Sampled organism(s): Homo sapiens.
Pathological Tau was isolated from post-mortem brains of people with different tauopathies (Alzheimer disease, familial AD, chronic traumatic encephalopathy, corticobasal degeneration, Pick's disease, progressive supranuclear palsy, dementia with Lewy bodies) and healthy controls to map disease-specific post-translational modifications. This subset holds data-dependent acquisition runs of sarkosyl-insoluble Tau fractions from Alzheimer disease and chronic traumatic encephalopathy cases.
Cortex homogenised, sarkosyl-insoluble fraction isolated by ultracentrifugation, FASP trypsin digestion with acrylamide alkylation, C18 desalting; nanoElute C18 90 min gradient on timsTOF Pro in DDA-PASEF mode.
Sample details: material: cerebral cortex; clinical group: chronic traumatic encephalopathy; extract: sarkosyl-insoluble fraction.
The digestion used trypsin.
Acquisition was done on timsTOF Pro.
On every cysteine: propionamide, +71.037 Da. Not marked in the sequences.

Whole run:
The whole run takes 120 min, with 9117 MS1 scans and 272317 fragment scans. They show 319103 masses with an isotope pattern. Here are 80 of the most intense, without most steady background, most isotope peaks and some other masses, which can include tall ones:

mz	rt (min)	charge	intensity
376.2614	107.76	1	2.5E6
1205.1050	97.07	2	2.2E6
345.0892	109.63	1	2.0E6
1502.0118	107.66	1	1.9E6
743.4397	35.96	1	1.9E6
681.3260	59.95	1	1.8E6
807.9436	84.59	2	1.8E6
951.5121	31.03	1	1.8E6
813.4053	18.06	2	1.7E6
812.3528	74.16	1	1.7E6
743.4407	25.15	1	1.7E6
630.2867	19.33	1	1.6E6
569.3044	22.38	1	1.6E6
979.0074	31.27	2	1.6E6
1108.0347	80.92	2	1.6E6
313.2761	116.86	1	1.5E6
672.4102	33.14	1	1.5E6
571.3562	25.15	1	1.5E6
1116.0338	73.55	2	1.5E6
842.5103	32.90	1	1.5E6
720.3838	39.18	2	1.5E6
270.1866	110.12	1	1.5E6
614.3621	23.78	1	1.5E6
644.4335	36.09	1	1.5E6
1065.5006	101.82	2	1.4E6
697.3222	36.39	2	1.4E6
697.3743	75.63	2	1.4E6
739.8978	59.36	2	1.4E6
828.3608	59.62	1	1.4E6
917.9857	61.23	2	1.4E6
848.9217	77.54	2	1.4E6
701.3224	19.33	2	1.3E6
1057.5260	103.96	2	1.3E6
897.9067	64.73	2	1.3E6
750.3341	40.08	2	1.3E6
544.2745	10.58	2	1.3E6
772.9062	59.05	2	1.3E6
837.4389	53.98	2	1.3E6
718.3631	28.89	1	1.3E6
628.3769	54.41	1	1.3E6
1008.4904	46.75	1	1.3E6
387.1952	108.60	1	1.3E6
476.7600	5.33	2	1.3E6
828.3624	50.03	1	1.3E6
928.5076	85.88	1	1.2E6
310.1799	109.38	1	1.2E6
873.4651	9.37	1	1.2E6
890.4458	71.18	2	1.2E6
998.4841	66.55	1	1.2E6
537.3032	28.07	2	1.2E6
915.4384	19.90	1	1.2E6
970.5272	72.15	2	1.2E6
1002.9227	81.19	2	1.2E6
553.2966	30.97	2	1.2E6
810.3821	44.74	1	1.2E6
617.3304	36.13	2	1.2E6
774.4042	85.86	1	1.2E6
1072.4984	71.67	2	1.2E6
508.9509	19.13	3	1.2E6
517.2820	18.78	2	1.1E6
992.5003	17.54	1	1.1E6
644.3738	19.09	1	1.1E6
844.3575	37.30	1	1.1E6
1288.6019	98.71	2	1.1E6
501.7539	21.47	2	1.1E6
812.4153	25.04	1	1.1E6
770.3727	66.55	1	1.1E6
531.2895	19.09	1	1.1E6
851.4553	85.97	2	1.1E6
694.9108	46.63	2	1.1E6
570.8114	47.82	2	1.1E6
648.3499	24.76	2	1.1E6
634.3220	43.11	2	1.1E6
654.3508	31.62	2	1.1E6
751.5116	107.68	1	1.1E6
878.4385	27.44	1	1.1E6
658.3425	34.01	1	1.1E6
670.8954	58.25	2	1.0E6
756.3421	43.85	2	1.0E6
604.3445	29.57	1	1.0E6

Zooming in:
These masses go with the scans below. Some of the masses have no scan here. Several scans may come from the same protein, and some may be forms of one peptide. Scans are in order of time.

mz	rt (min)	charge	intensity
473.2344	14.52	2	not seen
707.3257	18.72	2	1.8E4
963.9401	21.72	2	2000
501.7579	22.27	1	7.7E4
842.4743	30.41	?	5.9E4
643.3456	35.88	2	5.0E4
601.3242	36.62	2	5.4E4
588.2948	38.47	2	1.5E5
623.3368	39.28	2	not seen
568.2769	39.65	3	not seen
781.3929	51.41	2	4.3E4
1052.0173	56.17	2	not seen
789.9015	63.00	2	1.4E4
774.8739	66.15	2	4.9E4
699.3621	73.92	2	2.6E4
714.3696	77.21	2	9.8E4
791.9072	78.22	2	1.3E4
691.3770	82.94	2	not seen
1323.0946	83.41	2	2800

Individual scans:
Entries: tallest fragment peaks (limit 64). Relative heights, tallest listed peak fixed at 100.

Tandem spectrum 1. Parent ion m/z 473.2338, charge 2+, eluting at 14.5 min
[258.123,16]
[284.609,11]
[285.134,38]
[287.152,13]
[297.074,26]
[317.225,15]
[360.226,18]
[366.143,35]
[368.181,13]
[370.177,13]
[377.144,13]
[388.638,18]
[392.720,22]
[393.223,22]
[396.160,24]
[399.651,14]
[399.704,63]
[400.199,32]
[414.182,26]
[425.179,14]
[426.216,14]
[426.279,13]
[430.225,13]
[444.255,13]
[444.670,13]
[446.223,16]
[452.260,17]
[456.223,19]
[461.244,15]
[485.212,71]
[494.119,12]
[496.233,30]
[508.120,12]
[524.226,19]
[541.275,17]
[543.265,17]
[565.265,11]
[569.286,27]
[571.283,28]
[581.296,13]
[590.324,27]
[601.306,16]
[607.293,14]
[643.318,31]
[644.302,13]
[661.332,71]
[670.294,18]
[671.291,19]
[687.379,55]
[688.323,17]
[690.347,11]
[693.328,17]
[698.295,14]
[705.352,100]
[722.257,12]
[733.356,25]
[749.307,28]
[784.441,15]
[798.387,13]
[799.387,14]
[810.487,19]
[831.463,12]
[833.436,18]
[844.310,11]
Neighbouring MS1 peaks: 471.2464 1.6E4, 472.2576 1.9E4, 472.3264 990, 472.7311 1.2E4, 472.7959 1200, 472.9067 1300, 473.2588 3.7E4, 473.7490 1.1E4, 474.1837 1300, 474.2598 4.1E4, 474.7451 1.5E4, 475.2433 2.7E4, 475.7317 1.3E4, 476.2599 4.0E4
Labelled peaks: y3+ 461.24 | y5+ 661.33 | y6+ 798.39 | y6++ 399.70 | b2+ 285.13 | b3+ 414.18 | b4+ 485.21 | b5+ 671.29 | y5-H2O+ 643.32 | y5-NH3+ 644.30 | b3-H2O+ 396.16 | HEAW internal 524.23
Assignment: FHEAWQK
Estimated probability: 0.90
Source protein: CTP synthase 2 (CTPS2, Q9NRF8)

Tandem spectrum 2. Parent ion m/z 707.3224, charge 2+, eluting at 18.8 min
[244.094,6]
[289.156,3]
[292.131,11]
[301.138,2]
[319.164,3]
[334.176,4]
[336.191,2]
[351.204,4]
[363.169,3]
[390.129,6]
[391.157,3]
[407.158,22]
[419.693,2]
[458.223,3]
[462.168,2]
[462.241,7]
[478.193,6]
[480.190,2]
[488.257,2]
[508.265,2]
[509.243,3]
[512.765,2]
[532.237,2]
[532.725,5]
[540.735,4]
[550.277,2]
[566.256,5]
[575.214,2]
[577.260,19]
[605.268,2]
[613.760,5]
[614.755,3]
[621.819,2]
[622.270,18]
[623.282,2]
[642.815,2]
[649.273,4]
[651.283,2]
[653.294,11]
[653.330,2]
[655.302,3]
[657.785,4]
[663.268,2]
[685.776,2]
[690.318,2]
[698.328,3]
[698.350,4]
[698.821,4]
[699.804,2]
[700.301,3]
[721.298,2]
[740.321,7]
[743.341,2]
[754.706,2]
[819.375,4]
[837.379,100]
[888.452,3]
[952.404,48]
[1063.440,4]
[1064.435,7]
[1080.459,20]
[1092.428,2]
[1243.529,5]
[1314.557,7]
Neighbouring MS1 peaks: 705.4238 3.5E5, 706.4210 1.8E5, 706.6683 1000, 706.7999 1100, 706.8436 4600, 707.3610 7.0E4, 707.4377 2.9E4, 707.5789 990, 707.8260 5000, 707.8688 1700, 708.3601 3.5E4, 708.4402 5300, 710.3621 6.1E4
Labelled peaks: y4+ 509.24 | y5+ 566.26 | y6+ 653.29 | y7+ 740.32 | y8+ 837.38 | y9+ 952.40 | y10+ 1080.46 | y10++ 540.74 | y11+ 1243.53 | y11++ 622.27 | y12+ 1314.56 | y12++ 657.79 | b3+ 334.18 | b4+ 462.24 | b5+ 577.26 | y8-H2O+ 819.38 | y10-NH3+ 1063.44 | y11-NH3++ 613.76 | y12-NH3++ 649.27 | b7-H2O+ 743.34 | QD internal 244.09 | YQ internal 292.13 | YQD internal 407.16 | AYQD internal 478.19
Assignment: VAYQDPSSGCTSK
Estimated probability: 0.99
Source protein: Ras and Rab interactor 1 (RIN1, Q13671)

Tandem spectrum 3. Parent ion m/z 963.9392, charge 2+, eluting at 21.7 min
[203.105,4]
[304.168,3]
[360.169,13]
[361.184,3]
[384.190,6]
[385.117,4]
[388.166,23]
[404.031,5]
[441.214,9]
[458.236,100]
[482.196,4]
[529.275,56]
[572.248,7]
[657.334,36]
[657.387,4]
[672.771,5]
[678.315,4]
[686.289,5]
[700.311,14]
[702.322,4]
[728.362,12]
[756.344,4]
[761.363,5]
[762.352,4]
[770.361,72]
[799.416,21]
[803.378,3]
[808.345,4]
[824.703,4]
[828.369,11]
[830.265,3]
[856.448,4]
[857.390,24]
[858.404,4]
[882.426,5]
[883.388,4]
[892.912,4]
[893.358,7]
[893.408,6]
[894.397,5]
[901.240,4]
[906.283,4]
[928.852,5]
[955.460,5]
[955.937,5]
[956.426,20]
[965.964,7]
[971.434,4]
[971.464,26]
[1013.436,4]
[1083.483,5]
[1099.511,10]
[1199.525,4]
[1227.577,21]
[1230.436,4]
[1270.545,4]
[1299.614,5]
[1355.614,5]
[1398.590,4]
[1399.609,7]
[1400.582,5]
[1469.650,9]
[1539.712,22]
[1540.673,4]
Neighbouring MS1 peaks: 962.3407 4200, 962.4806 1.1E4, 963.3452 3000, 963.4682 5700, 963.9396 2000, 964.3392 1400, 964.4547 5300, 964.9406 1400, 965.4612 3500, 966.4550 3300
Labelled peaks: y3+ 361.18 | y4+ 458.24 | y5+ 529.28 | y7+ 657.33 | y8+ 728.36 | y9+ 799.42 | y11+ 971.46 | y12+ 1099.51 | y13+ 1227.58 | y15+ 1355.61 | y15++ 678.32 | y17+ 1539.71 | y17++ 770.36 | y18++ 857.39 | y19++ 892.91 | b4+ 388.17 | b6+ 572.25 | b8+ 700.31 | b9+ 828.37 | b10+ 956.43 | b11+ 1013.44 | b13+ 1199.53 | b14+ 1270.55 | b16+ 1398.59 | b17+ 1469.65 | y4-NH3+ 441.21 | y17-H2O++ 761.36 | a4+ 360.17 | y19++ M+1 893.41
Assignment: AAACPSGAQQGDAAGAAPGER
Estimated probability: 0.99
Source protein: Neuronal pentraxin receptor (NPTXR, O95502)

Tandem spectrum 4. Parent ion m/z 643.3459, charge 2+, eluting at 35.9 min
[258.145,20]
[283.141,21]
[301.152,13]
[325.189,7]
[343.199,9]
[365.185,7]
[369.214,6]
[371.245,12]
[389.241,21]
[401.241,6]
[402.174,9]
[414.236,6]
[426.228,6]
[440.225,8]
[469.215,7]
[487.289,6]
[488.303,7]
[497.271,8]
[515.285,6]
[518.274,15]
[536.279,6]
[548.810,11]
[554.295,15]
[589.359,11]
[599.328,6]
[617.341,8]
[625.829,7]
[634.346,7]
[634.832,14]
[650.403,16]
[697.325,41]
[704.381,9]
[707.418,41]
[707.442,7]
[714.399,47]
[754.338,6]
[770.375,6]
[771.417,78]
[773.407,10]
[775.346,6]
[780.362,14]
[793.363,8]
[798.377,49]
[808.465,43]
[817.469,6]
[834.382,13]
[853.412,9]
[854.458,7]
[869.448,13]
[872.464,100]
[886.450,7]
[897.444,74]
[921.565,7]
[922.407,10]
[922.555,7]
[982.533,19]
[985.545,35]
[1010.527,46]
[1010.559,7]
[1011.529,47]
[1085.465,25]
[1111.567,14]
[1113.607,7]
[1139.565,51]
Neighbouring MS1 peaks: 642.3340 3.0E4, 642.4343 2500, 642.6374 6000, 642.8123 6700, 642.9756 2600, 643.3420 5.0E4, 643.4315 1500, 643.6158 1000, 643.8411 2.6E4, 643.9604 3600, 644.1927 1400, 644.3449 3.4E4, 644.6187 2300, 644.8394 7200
Labelled peaks: y3+ 371.25 | y4+ 518.27 | y5+ 617.34 | y6+ 714.40 | y7+ 771.42 | y8+ 872.46 | y9+ 985.55 | y10+ 1113.61 | b3+ 301.15 | b4+ 414.24 | b5+ 515.29 | b11+ 1111.57 | y7-CH4SO+ 707.42 | y8-CH4SO+ 808.47 | y8-H2O+ 854.46 | y11-NH3++ 599.33 | b3-H2O+ 283.14 | b5-H2O+ 497.27 | b6-H2O+ 554.30 | b9-H2O+ 897.44 | a5+ 487.29 | prec-H2O++ 634.35 | prec-NH3++ 634.83 | TQL-H2O internal 325.19 | TQL internal 343.20 | LTGP internal 369.21
Assignment: ATQLTGPVM[+15.9949]PVR
Estimated probability: 0.90
Source protein: Large ribosomal subunit protein eL13 (RPL13, P26373)

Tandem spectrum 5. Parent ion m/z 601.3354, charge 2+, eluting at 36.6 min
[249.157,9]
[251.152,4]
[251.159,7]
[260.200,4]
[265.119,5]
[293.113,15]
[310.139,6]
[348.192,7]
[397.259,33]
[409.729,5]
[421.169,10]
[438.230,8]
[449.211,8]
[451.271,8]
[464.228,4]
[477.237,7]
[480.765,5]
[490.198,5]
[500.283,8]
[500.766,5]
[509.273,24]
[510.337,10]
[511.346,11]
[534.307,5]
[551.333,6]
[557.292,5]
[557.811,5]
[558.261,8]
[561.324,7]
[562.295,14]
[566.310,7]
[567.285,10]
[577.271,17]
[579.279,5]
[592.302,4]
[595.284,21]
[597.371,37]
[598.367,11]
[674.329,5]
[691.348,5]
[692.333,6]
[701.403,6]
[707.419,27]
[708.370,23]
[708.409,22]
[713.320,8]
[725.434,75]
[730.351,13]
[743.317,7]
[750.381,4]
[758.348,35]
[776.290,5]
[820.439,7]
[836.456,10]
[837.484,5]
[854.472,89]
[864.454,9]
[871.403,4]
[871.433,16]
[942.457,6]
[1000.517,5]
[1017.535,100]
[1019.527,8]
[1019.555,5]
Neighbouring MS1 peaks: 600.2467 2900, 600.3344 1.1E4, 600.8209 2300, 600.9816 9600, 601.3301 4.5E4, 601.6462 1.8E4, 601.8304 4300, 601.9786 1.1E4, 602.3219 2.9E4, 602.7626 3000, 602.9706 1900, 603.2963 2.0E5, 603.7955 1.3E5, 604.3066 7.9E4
Labelled peaks: y2+ 260.20 | y3+ 397.26 | y4+ 510.34 | y5+ 597.37 | y6+ 725.43 | y7+ 854.47 | y8+ 1017.54 | y8++ 509.27 | b3+ 348.19 | b4+ 477.24 | b6+ 692.33 | b8+ 942.46 | y6-H2O+ 707.42 | y6-NH3+ 708.41 | y7-H2O+ 836.46 | y8-NH3+ 1000.52 | y8-NH3++ 500.77 | y9-NH3++ 557.29 | LH internal 251.15 | YE-CO internal 265.12 | YE internal 293.11 | YEQ internal 421.17
Assignment: ALYEQSLHIK
Estimated probability: 0.99
Source protein: COP9 signalosome complex subunit 2 (COPS2, P61201)

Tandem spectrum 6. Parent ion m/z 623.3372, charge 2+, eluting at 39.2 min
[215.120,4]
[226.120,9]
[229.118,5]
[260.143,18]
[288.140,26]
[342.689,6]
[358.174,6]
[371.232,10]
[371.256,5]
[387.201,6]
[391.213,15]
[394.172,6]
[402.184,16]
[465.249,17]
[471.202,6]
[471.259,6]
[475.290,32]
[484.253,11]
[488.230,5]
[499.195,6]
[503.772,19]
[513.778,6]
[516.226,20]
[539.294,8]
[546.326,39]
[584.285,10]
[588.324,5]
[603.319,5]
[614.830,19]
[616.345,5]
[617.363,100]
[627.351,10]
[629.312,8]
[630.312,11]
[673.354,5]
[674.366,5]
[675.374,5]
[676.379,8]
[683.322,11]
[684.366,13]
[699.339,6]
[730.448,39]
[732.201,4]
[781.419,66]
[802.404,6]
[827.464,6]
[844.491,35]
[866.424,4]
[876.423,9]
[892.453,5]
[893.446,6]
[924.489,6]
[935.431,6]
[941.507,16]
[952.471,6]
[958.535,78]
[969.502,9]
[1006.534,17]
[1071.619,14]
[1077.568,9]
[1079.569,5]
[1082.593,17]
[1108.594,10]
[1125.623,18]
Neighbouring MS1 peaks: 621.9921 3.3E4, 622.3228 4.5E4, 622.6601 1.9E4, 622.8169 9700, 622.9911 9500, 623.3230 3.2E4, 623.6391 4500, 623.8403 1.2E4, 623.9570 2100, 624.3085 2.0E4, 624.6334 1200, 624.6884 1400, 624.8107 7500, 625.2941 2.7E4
Labelled peaks: y4+ 475.29 | y5+ 546.33 | y6+ 617.36 | y7+ 730.45 | y8+ 844.49 | y9+ 958.54 | y10+ 1071.62 | b2+ 288.14 | b3+ 402.18 | b4+ 516.23 | b5+ 629.31 | y3-NH3+ 371.23 | y8-NH3+ 827.46 | y9-NH3+ 941.51 | y9-NH3++ 471.26 | b4-NH3+ 499.20 | b6-NH3+ 683.32 | a2+ 260.14 | a4+ 488.23 | prec-NH3++ 614.83 | AASQ internal 358.17
Assignment: CLNNLAASQLK
Estimated probability: 0.99
Source protein: Peptidyl-prolyl cis-trans isomerase FKBP8 (FKBP8, Q14318)
Further peaks fit a co-eluting peptide: APAPQPPSLPDR (2+, m/z 623.34): y3+ 387.20 | b5+ 465.25 | y6+ 684.37 | y7+ 781.42 | y9+ 1006.53 | y10+ 1077.57

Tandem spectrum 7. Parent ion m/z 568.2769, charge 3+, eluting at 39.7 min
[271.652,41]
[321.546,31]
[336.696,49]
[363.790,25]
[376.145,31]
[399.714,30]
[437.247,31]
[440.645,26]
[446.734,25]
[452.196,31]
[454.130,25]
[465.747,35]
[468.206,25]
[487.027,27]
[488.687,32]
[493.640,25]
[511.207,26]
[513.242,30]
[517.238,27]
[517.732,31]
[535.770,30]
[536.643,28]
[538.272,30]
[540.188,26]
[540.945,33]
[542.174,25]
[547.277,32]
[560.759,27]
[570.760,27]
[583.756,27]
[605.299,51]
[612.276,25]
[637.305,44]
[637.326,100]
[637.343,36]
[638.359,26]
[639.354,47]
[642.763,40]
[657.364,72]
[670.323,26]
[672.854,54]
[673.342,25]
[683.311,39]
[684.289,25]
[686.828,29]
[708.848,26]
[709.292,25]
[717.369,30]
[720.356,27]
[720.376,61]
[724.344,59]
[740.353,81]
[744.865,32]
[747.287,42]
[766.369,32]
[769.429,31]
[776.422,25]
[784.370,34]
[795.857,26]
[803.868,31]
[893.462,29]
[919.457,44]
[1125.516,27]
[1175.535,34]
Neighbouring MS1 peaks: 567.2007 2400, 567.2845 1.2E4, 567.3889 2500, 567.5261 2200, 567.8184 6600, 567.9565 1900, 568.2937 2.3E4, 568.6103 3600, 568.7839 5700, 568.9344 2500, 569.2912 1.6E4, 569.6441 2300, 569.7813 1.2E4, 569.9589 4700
Labelled peaks: y3+ 437.25 | y5+ 637.33 | y6+ 784.37 | y9+ 1175.54 | b8+ 919.46 | b12++ 683.31 | y6-H2O+ 766.37 | b6-H2O+ 673.34 | b10-NH3++ 560.76
Assignment: SQSKPYDIM[+15.9949]AEVYR
Estimated probability: 0.90
Source protein: 5'-AMP-activated protein kinase catalytic subunit alpha-2 (PRKAA2, P54646)

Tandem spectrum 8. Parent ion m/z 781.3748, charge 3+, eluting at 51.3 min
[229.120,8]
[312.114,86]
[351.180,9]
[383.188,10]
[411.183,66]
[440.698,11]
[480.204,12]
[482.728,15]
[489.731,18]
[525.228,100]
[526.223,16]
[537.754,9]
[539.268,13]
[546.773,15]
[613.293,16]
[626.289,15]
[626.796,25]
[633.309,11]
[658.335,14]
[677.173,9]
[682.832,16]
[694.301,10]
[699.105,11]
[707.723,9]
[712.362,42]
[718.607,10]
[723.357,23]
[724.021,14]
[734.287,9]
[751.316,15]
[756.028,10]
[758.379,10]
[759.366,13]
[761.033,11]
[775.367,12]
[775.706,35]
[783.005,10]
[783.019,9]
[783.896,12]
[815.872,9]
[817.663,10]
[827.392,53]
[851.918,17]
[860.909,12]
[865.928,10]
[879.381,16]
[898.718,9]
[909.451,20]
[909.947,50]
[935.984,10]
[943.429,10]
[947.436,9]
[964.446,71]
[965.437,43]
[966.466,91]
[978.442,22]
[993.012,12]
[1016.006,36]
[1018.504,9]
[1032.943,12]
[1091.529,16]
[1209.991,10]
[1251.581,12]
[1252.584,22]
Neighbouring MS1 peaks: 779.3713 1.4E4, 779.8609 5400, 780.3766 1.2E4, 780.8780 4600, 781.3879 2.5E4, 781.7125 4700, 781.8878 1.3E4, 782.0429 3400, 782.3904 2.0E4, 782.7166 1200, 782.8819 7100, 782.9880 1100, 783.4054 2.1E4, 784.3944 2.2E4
Labelled peaks: y5+ 613.29 | y6+ 712.36 | y7+ 827.39 | y8+ 964.45 | y8++ 482.73 | y9++ 539.27 | y10+ 1251.58 | y10++ 626.29 | y11++ 682.83 | y14++ 860.91 | y15++ 909.45 | y16++ 966.47 | y17++ 1016.01 | b2+ 312.11 | b3+ 411.18 | b4+ 525.23 | b6+ 751.32 | b7+ 879.38 | b8+ 978.44 | b8++ 489.73 | b9+ 1091.53 | b13++ 815.87 | y8-NH3+ 947.44 | y12-H2O++ 723.36 | y14-H2O++ 851.92 | b6-NH3+ 734.29 | b9-NH3++ 537.75 | b16-H2O++ 943.43 | a3+ 383.19 | prec-H2O+++ 775.37 | prec-NH3+++ 775.71 | HVN internal 351.18
Assignment: CHVNPEQVICIHDVSSTYR
Estimated probability: 0.99
Source protein: CTP synthase 2 (CTPS2, Q9NRF8)

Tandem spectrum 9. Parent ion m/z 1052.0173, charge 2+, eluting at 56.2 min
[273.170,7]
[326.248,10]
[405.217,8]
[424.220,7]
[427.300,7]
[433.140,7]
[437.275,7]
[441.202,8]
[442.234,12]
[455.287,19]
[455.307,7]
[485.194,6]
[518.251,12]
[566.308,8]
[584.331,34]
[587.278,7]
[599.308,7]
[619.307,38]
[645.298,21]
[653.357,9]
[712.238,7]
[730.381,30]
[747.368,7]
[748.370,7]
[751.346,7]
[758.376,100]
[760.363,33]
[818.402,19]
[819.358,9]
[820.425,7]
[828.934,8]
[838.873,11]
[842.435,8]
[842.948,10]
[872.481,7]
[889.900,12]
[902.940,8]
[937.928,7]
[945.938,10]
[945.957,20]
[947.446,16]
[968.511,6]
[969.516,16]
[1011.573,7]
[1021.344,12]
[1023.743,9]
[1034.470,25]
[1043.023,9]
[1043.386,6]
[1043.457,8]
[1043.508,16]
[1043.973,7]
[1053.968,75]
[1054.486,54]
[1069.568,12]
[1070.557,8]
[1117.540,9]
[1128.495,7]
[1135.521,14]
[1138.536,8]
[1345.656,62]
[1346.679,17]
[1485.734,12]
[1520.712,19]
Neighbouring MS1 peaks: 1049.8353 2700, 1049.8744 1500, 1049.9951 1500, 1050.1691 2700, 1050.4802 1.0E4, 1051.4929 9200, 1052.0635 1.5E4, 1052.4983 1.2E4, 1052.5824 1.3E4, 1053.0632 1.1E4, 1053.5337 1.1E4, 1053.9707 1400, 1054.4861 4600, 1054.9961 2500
Labelled peaks: y5+ 518.25 | y6+ 619.31 | y7+ 747.37 | y8+ 818.40 | y9+ 947.45 | y10+ 1034.47 | y11+ 1135.52 | y13+ 1345.66 | y14++ 760.36 | y17++ 945.94 | b3+ 326.25 | b4+ 455.29 | b5+ 584.33 | b6+ 758.38 | b8+ 968.51 | b9+ 1069.57 | y14-H2O++ 751.35 | b4-H2O+ 437.28 | b5-H2O+ 566.31 | a6+ 730.38 | prec-H2O++ 1043.02 | prec-NH3++ 1043.51 | EEC internal 433.14 | PLTSEA internal 599.31
Assignment: LVIEECPLTSEAQTNDAAK
Estimated probability: 0.99
Source protein: Raftlin-2 (RFTN2, Q52LD8)

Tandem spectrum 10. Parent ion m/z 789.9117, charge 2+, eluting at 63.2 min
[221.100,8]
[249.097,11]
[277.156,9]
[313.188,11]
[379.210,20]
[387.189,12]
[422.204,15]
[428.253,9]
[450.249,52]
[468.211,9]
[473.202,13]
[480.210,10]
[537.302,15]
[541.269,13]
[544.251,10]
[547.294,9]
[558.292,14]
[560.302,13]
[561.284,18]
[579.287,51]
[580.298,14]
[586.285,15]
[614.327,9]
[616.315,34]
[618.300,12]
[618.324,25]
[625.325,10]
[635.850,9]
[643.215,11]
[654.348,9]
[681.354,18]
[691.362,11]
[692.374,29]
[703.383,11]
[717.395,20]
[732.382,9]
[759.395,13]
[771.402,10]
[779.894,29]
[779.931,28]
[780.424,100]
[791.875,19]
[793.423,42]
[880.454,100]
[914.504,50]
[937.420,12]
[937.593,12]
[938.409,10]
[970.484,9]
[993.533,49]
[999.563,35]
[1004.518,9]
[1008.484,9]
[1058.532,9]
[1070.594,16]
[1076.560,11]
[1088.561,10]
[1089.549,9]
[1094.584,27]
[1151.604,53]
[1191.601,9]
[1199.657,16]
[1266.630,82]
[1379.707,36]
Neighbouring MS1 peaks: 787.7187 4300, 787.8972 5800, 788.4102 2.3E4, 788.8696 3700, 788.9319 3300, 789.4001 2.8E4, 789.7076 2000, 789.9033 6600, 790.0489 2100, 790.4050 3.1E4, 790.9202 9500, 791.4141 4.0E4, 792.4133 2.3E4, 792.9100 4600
Labelled peaks: y3+ 450.25 | y4+ 579.29 | y5+ 692.37 | y6+ 793.42 | y7+ 880.45 | y8+ 993.53 | y9+ 1094.58 | y10+ 1151.60 | y11+ 1266.63 | y12+ 1379.71 | b3+ 313.19 | b6+ 586.29 | y4-H2O+ 561.28 | y9-H2O+ 1076.56 | b5-NH3+ 468.21 | b7-H2O+ 681.35 | a6+ 558.29 | IDGT internal 387.19
Assignment: AQIDGTLSTIEFQR
Estimated probability: 0.99
Source protein: Charged multivesicular body protein 4b (CHMP4B, Q9H444)

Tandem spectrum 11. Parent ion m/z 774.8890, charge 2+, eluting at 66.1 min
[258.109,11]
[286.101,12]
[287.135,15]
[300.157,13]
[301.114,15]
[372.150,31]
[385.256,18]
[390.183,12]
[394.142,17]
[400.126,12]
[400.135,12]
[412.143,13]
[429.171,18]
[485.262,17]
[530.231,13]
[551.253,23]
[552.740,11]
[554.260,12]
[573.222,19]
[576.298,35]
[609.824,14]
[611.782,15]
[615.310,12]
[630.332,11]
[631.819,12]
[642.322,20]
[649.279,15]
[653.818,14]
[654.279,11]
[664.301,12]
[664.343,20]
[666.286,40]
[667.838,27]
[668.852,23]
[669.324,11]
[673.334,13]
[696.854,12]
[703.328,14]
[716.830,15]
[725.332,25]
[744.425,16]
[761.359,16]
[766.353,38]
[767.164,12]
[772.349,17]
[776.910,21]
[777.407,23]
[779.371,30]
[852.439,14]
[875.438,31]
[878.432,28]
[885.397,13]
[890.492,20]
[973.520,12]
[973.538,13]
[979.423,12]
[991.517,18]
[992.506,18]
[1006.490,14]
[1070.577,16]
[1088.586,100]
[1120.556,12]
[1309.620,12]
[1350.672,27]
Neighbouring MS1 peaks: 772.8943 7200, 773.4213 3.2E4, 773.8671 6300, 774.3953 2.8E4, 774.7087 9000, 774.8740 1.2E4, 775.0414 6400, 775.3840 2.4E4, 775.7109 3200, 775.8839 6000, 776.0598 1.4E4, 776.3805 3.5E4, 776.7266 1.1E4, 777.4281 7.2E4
Labelled peaks: y3+ 385.26 | y5+ 630.33 | y7+ 890.49 | y9+ 1088.59 | y10++ 631.82 | b3+ 287.14 | y8-H2O+ 973.52 | y9-H2O+ 1070.58
Assignment: AQSCPTFLCALPR
Estimated probability: 0.90
Source protein: ATP synthase mitochondrial F1 complex assembly factor 1 (ATPAF1, Q5TC12)

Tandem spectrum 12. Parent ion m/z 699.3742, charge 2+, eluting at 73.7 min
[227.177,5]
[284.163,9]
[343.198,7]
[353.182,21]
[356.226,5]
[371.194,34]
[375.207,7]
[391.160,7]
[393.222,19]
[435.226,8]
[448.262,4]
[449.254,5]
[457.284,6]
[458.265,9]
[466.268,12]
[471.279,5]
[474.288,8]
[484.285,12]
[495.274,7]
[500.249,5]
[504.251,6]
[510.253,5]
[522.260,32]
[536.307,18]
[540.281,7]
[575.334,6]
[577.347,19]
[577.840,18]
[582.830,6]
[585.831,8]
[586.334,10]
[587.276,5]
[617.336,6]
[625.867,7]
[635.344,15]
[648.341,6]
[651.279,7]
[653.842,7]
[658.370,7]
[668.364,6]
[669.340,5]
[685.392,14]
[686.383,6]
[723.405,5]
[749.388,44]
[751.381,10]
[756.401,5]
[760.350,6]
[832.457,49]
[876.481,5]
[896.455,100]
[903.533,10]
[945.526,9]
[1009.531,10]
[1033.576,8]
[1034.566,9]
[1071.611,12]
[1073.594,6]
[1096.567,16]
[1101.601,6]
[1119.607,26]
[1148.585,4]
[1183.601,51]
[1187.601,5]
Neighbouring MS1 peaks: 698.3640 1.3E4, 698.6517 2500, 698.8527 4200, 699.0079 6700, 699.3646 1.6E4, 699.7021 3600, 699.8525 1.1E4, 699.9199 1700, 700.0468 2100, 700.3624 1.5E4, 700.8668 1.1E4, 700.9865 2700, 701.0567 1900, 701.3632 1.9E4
Labelled peaks: y3+ 393.22 | y4+ 522.26 | y5+ 635.34 | y6+ 749.39 | y7+ 896.46 | y8+ 1009.53 | y9+ 1096.57 | y10+ 1183.60 | b8+ 876.48 | y3-H2O+ 375.21 | y4-H2O+ 504.25 | y5-H2O+ 617.34 | y6-CH4SO+ 685.39 | y7-CH4SO+ 832.46 | y9-NH3++ 540.28 | y10-CH4SO+ 1119.61 | b3-H2O+ 284.16 | b4-H2O+ 371.19 | b5-H2O+ 484.29 | SSIF internal 435.23
Assignment: TLSSIFNIEM[+15.9949]VK
Estimated probability: 0.99
Source protein: ATP synthase mitochondrial F1 complex assembly factor 1 (ATPAF1, Q5TC12)

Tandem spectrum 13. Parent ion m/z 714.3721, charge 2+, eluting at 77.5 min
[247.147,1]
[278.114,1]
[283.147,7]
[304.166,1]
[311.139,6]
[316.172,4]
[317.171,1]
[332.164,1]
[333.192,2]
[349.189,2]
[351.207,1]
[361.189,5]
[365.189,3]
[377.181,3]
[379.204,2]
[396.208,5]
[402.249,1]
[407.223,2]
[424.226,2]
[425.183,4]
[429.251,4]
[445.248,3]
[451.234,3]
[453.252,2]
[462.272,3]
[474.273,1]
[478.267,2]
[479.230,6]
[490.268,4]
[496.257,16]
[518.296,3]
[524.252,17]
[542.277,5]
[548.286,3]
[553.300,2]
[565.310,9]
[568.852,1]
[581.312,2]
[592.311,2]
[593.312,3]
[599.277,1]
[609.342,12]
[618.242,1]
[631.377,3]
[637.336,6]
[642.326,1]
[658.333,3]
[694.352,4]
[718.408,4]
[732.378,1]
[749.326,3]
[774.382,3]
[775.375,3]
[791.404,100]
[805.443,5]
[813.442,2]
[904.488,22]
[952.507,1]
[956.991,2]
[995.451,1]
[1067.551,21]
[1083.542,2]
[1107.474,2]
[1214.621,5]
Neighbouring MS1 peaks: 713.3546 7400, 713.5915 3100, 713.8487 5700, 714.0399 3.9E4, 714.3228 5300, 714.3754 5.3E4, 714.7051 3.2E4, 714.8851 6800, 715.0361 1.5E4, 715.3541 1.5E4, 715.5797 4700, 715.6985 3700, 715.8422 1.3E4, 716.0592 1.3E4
Labelled peaks: y3+ 402.25 | y4+ 565.31 | y5+ 694.35 | y6+ 791.40 | y6++ 396.21 | y7+ 904.49 | y8+ 1067.55 | y9+ 1214.62 | b4+ 361.19 | b5+ 524.25 | b6+ 637.34 | y4-NH3+ 548.29 | y6-NH3+ 774.38 | a4+ 333.19 | a5+ 496.26 | a6+ 609.34 | FY-CO internal 283.15 | GVF internal 304.17 | FY internal 311.14 | FYI internal 424.23
Assignment: GGVFYIPEYLNR
Estimated probability: 0.99
Source protein: 5'-AMP-activated protein kinase catalytic subunit alpha-2 (PRKAA2, P54646)

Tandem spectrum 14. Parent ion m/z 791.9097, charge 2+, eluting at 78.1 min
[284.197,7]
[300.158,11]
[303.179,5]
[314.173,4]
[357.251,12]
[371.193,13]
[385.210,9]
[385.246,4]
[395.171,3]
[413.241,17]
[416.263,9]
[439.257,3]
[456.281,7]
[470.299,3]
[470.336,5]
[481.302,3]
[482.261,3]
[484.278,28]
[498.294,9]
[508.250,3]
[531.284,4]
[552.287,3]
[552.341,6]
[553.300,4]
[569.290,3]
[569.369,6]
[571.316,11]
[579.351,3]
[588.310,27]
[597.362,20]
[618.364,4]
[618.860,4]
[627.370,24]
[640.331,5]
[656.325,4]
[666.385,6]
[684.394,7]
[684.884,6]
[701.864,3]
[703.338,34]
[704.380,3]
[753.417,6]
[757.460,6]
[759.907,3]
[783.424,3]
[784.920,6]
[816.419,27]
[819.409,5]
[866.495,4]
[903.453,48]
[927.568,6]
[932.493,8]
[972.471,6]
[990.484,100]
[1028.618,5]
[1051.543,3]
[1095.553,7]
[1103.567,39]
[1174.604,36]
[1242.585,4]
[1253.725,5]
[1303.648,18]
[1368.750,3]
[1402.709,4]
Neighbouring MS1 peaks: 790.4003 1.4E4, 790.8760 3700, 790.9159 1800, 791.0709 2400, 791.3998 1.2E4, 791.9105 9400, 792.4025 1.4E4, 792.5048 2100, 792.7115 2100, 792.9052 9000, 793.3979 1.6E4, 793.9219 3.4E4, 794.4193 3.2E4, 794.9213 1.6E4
Labelled peaks: y6+ 704.38 | y7+ 819.41 | y8+ 932.49 | y9+ 1095.55 | y10+ 1242.59 | prec-CH4SO++ 759.91
Assignment: LNLM[+15.9949]YIDSIDLEK
Estimated probability: 0.90
Source protein: CTP synthase 2 (CTPS2, Q9NRF8)

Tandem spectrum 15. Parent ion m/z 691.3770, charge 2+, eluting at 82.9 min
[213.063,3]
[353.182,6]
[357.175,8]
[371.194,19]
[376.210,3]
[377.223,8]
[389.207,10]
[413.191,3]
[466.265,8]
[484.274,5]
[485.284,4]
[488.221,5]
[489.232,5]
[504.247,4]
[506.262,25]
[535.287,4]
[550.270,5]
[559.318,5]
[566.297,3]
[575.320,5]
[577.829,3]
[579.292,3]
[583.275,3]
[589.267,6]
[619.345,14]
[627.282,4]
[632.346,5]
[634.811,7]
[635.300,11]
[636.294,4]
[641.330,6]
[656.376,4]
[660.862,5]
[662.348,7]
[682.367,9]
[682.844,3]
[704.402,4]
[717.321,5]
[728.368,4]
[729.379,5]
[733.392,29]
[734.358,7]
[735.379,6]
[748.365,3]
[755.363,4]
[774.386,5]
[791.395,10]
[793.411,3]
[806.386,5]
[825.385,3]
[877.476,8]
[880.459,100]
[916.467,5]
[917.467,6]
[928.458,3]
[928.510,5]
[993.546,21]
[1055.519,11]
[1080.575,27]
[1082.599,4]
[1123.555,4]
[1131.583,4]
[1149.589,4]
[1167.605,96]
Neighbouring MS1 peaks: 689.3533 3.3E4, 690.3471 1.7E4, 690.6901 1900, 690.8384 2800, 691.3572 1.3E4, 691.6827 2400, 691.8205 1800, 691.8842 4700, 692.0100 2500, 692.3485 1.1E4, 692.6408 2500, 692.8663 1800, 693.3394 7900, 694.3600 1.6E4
Relative to scan 12, the neutral mass is about 15.99 Da lighter. Shifted by that mass: that scan's y3+ to 377.22, y4+ to 506.26, y5+ to 619.35, y6+ to 733.39, y7+ to 880.46.
Labelled peaks: y3+ 377.22 | y4+ 506.26 | y5+ 619.35 | y6+ 733.39 | y7+ 880.46 | y8+ 993.55 | y9+ 1080.58 | y10+ 1167.61 | b4+ 389.21 | y4-NH3+ 489.23 | y10-H2O+ 1149.59 | y11-NH3++ 632.35 | b4-H2O+ 371.19 | b5-H2O+ 484.27 | prec-H2O++ 682.37 | NIE internal 357.18 | FNIE internal 504.25
Assignment: TLSSIFNIEMVK
Estimated probability: 0.99
Source protein: ATP synthase mitochondrial F1 complex assembly factor 1 (ATPAF1, Q5TC12)

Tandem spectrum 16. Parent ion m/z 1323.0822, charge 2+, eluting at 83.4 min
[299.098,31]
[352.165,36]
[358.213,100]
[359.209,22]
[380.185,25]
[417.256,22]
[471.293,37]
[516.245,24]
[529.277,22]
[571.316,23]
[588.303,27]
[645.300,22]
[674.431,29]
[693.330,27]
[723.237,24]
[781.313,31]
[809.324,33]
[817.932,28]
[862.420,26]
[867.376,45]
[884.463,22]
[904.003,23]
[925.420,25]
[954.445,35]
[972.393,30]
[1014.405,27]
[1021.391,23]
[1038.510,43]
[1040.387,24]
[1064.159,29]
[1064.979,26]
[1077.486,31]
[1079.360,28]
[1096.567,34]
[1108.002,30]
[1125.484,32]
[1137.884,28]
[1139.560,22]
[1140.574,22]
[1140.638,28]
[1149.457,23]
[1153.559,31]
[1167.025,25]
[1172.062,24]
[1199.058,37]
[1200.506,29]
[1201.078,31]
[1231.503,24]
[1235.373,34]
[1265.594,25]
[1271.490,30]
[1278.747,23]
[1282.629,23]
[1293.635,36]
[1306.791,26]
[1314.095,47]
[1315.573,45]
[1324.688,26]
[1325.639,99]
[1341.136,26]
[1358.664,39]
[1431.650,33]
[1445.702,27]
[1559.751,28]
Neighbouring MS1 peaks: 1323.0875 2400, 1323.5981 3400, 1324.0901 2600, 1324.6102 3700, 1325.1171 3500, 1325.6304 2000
Labelled peaks: y4+ 358.21 | y5+ 471.29 | y12+ 1096.57 | y14+ 1282.63 | y15+ 1445.70 | y25++ 1265.59 | b8+ 809.32 | b9+ 972.39 | b11+ 1200.51 | prec-H2O++ 1314.10
Assignment: DSYSGDALYDLYADPDGSPATLPGGK
Estimated probability: 0.90
Source protein: APC membrane recruitment protein 2 (AMER2, Q8N7J2)

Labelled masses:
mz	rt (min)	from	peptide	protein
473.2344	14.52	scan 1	FHEAWQK	CTPS2
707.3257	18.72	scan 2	VAYQDPSSGCTSK	RIN1
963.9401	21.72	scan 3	AAACPSGAQQGDAAGAAPGER	NPTXR
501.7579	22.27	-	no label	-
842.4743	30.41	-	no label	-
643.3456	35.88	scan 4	ATQLTGPVM[+15.9949]PVR	RPL13
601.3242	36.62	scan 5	ALYEQSLHIK	COPS2
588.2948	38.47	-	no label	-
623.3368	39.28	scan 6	CLNNLAASQLK	FKBP8
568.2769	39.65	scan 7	SQSKPYDIM[+15.9949]AEVYR	PRKAA2
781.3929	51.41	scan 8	CHVNPEQVICIHDVSSTYR	CTPS2
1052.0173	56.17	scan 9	LVIEECPLTSEAQTNDAAK	RFTN2
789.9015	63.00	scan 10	AQIDGTLSTIEFQR	CHMP4B
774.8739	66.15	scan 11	AQSCPTFLCALPR	ATPAF1
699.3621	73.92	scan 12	TLSSIFNIEM[+15.9949]VK	ATPAF1
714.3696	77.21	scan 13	GGVFYIPEYLNR	PRKAA2
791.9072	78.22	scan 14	LNLM[+15.9949]YIDSIDLEK	CTPS2
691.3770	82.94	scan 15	TLSSIFNIEMVK	ATPAF1
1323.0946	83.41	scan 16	DSYSGDALYDLYADPDGSPATLPGGK	AMER2

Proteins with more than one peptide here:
- Scans 1, 8 and 14: 3 peptides of CTP synthase 2 (CTPS2, Q9NRF8). These scans cover residues 234-252, 332-344 and 354-360 of its 586 residues.
- Scans 7 and 13: 2 peptides of 5'-AMP-activated protein kinase catalytic subunit alpha-2 (PRKAA2, P54646). These scans cover residues 228-239 and 408-421 of its 552 residues.
- Scans 11, 12 and 15: 2 peptides of ATP synthase mitochondrial F1 complex assembly factor 1 (ATPAF1, Q5TC12). These scans cover residues 143-154 and 191-203 of its 328 residues.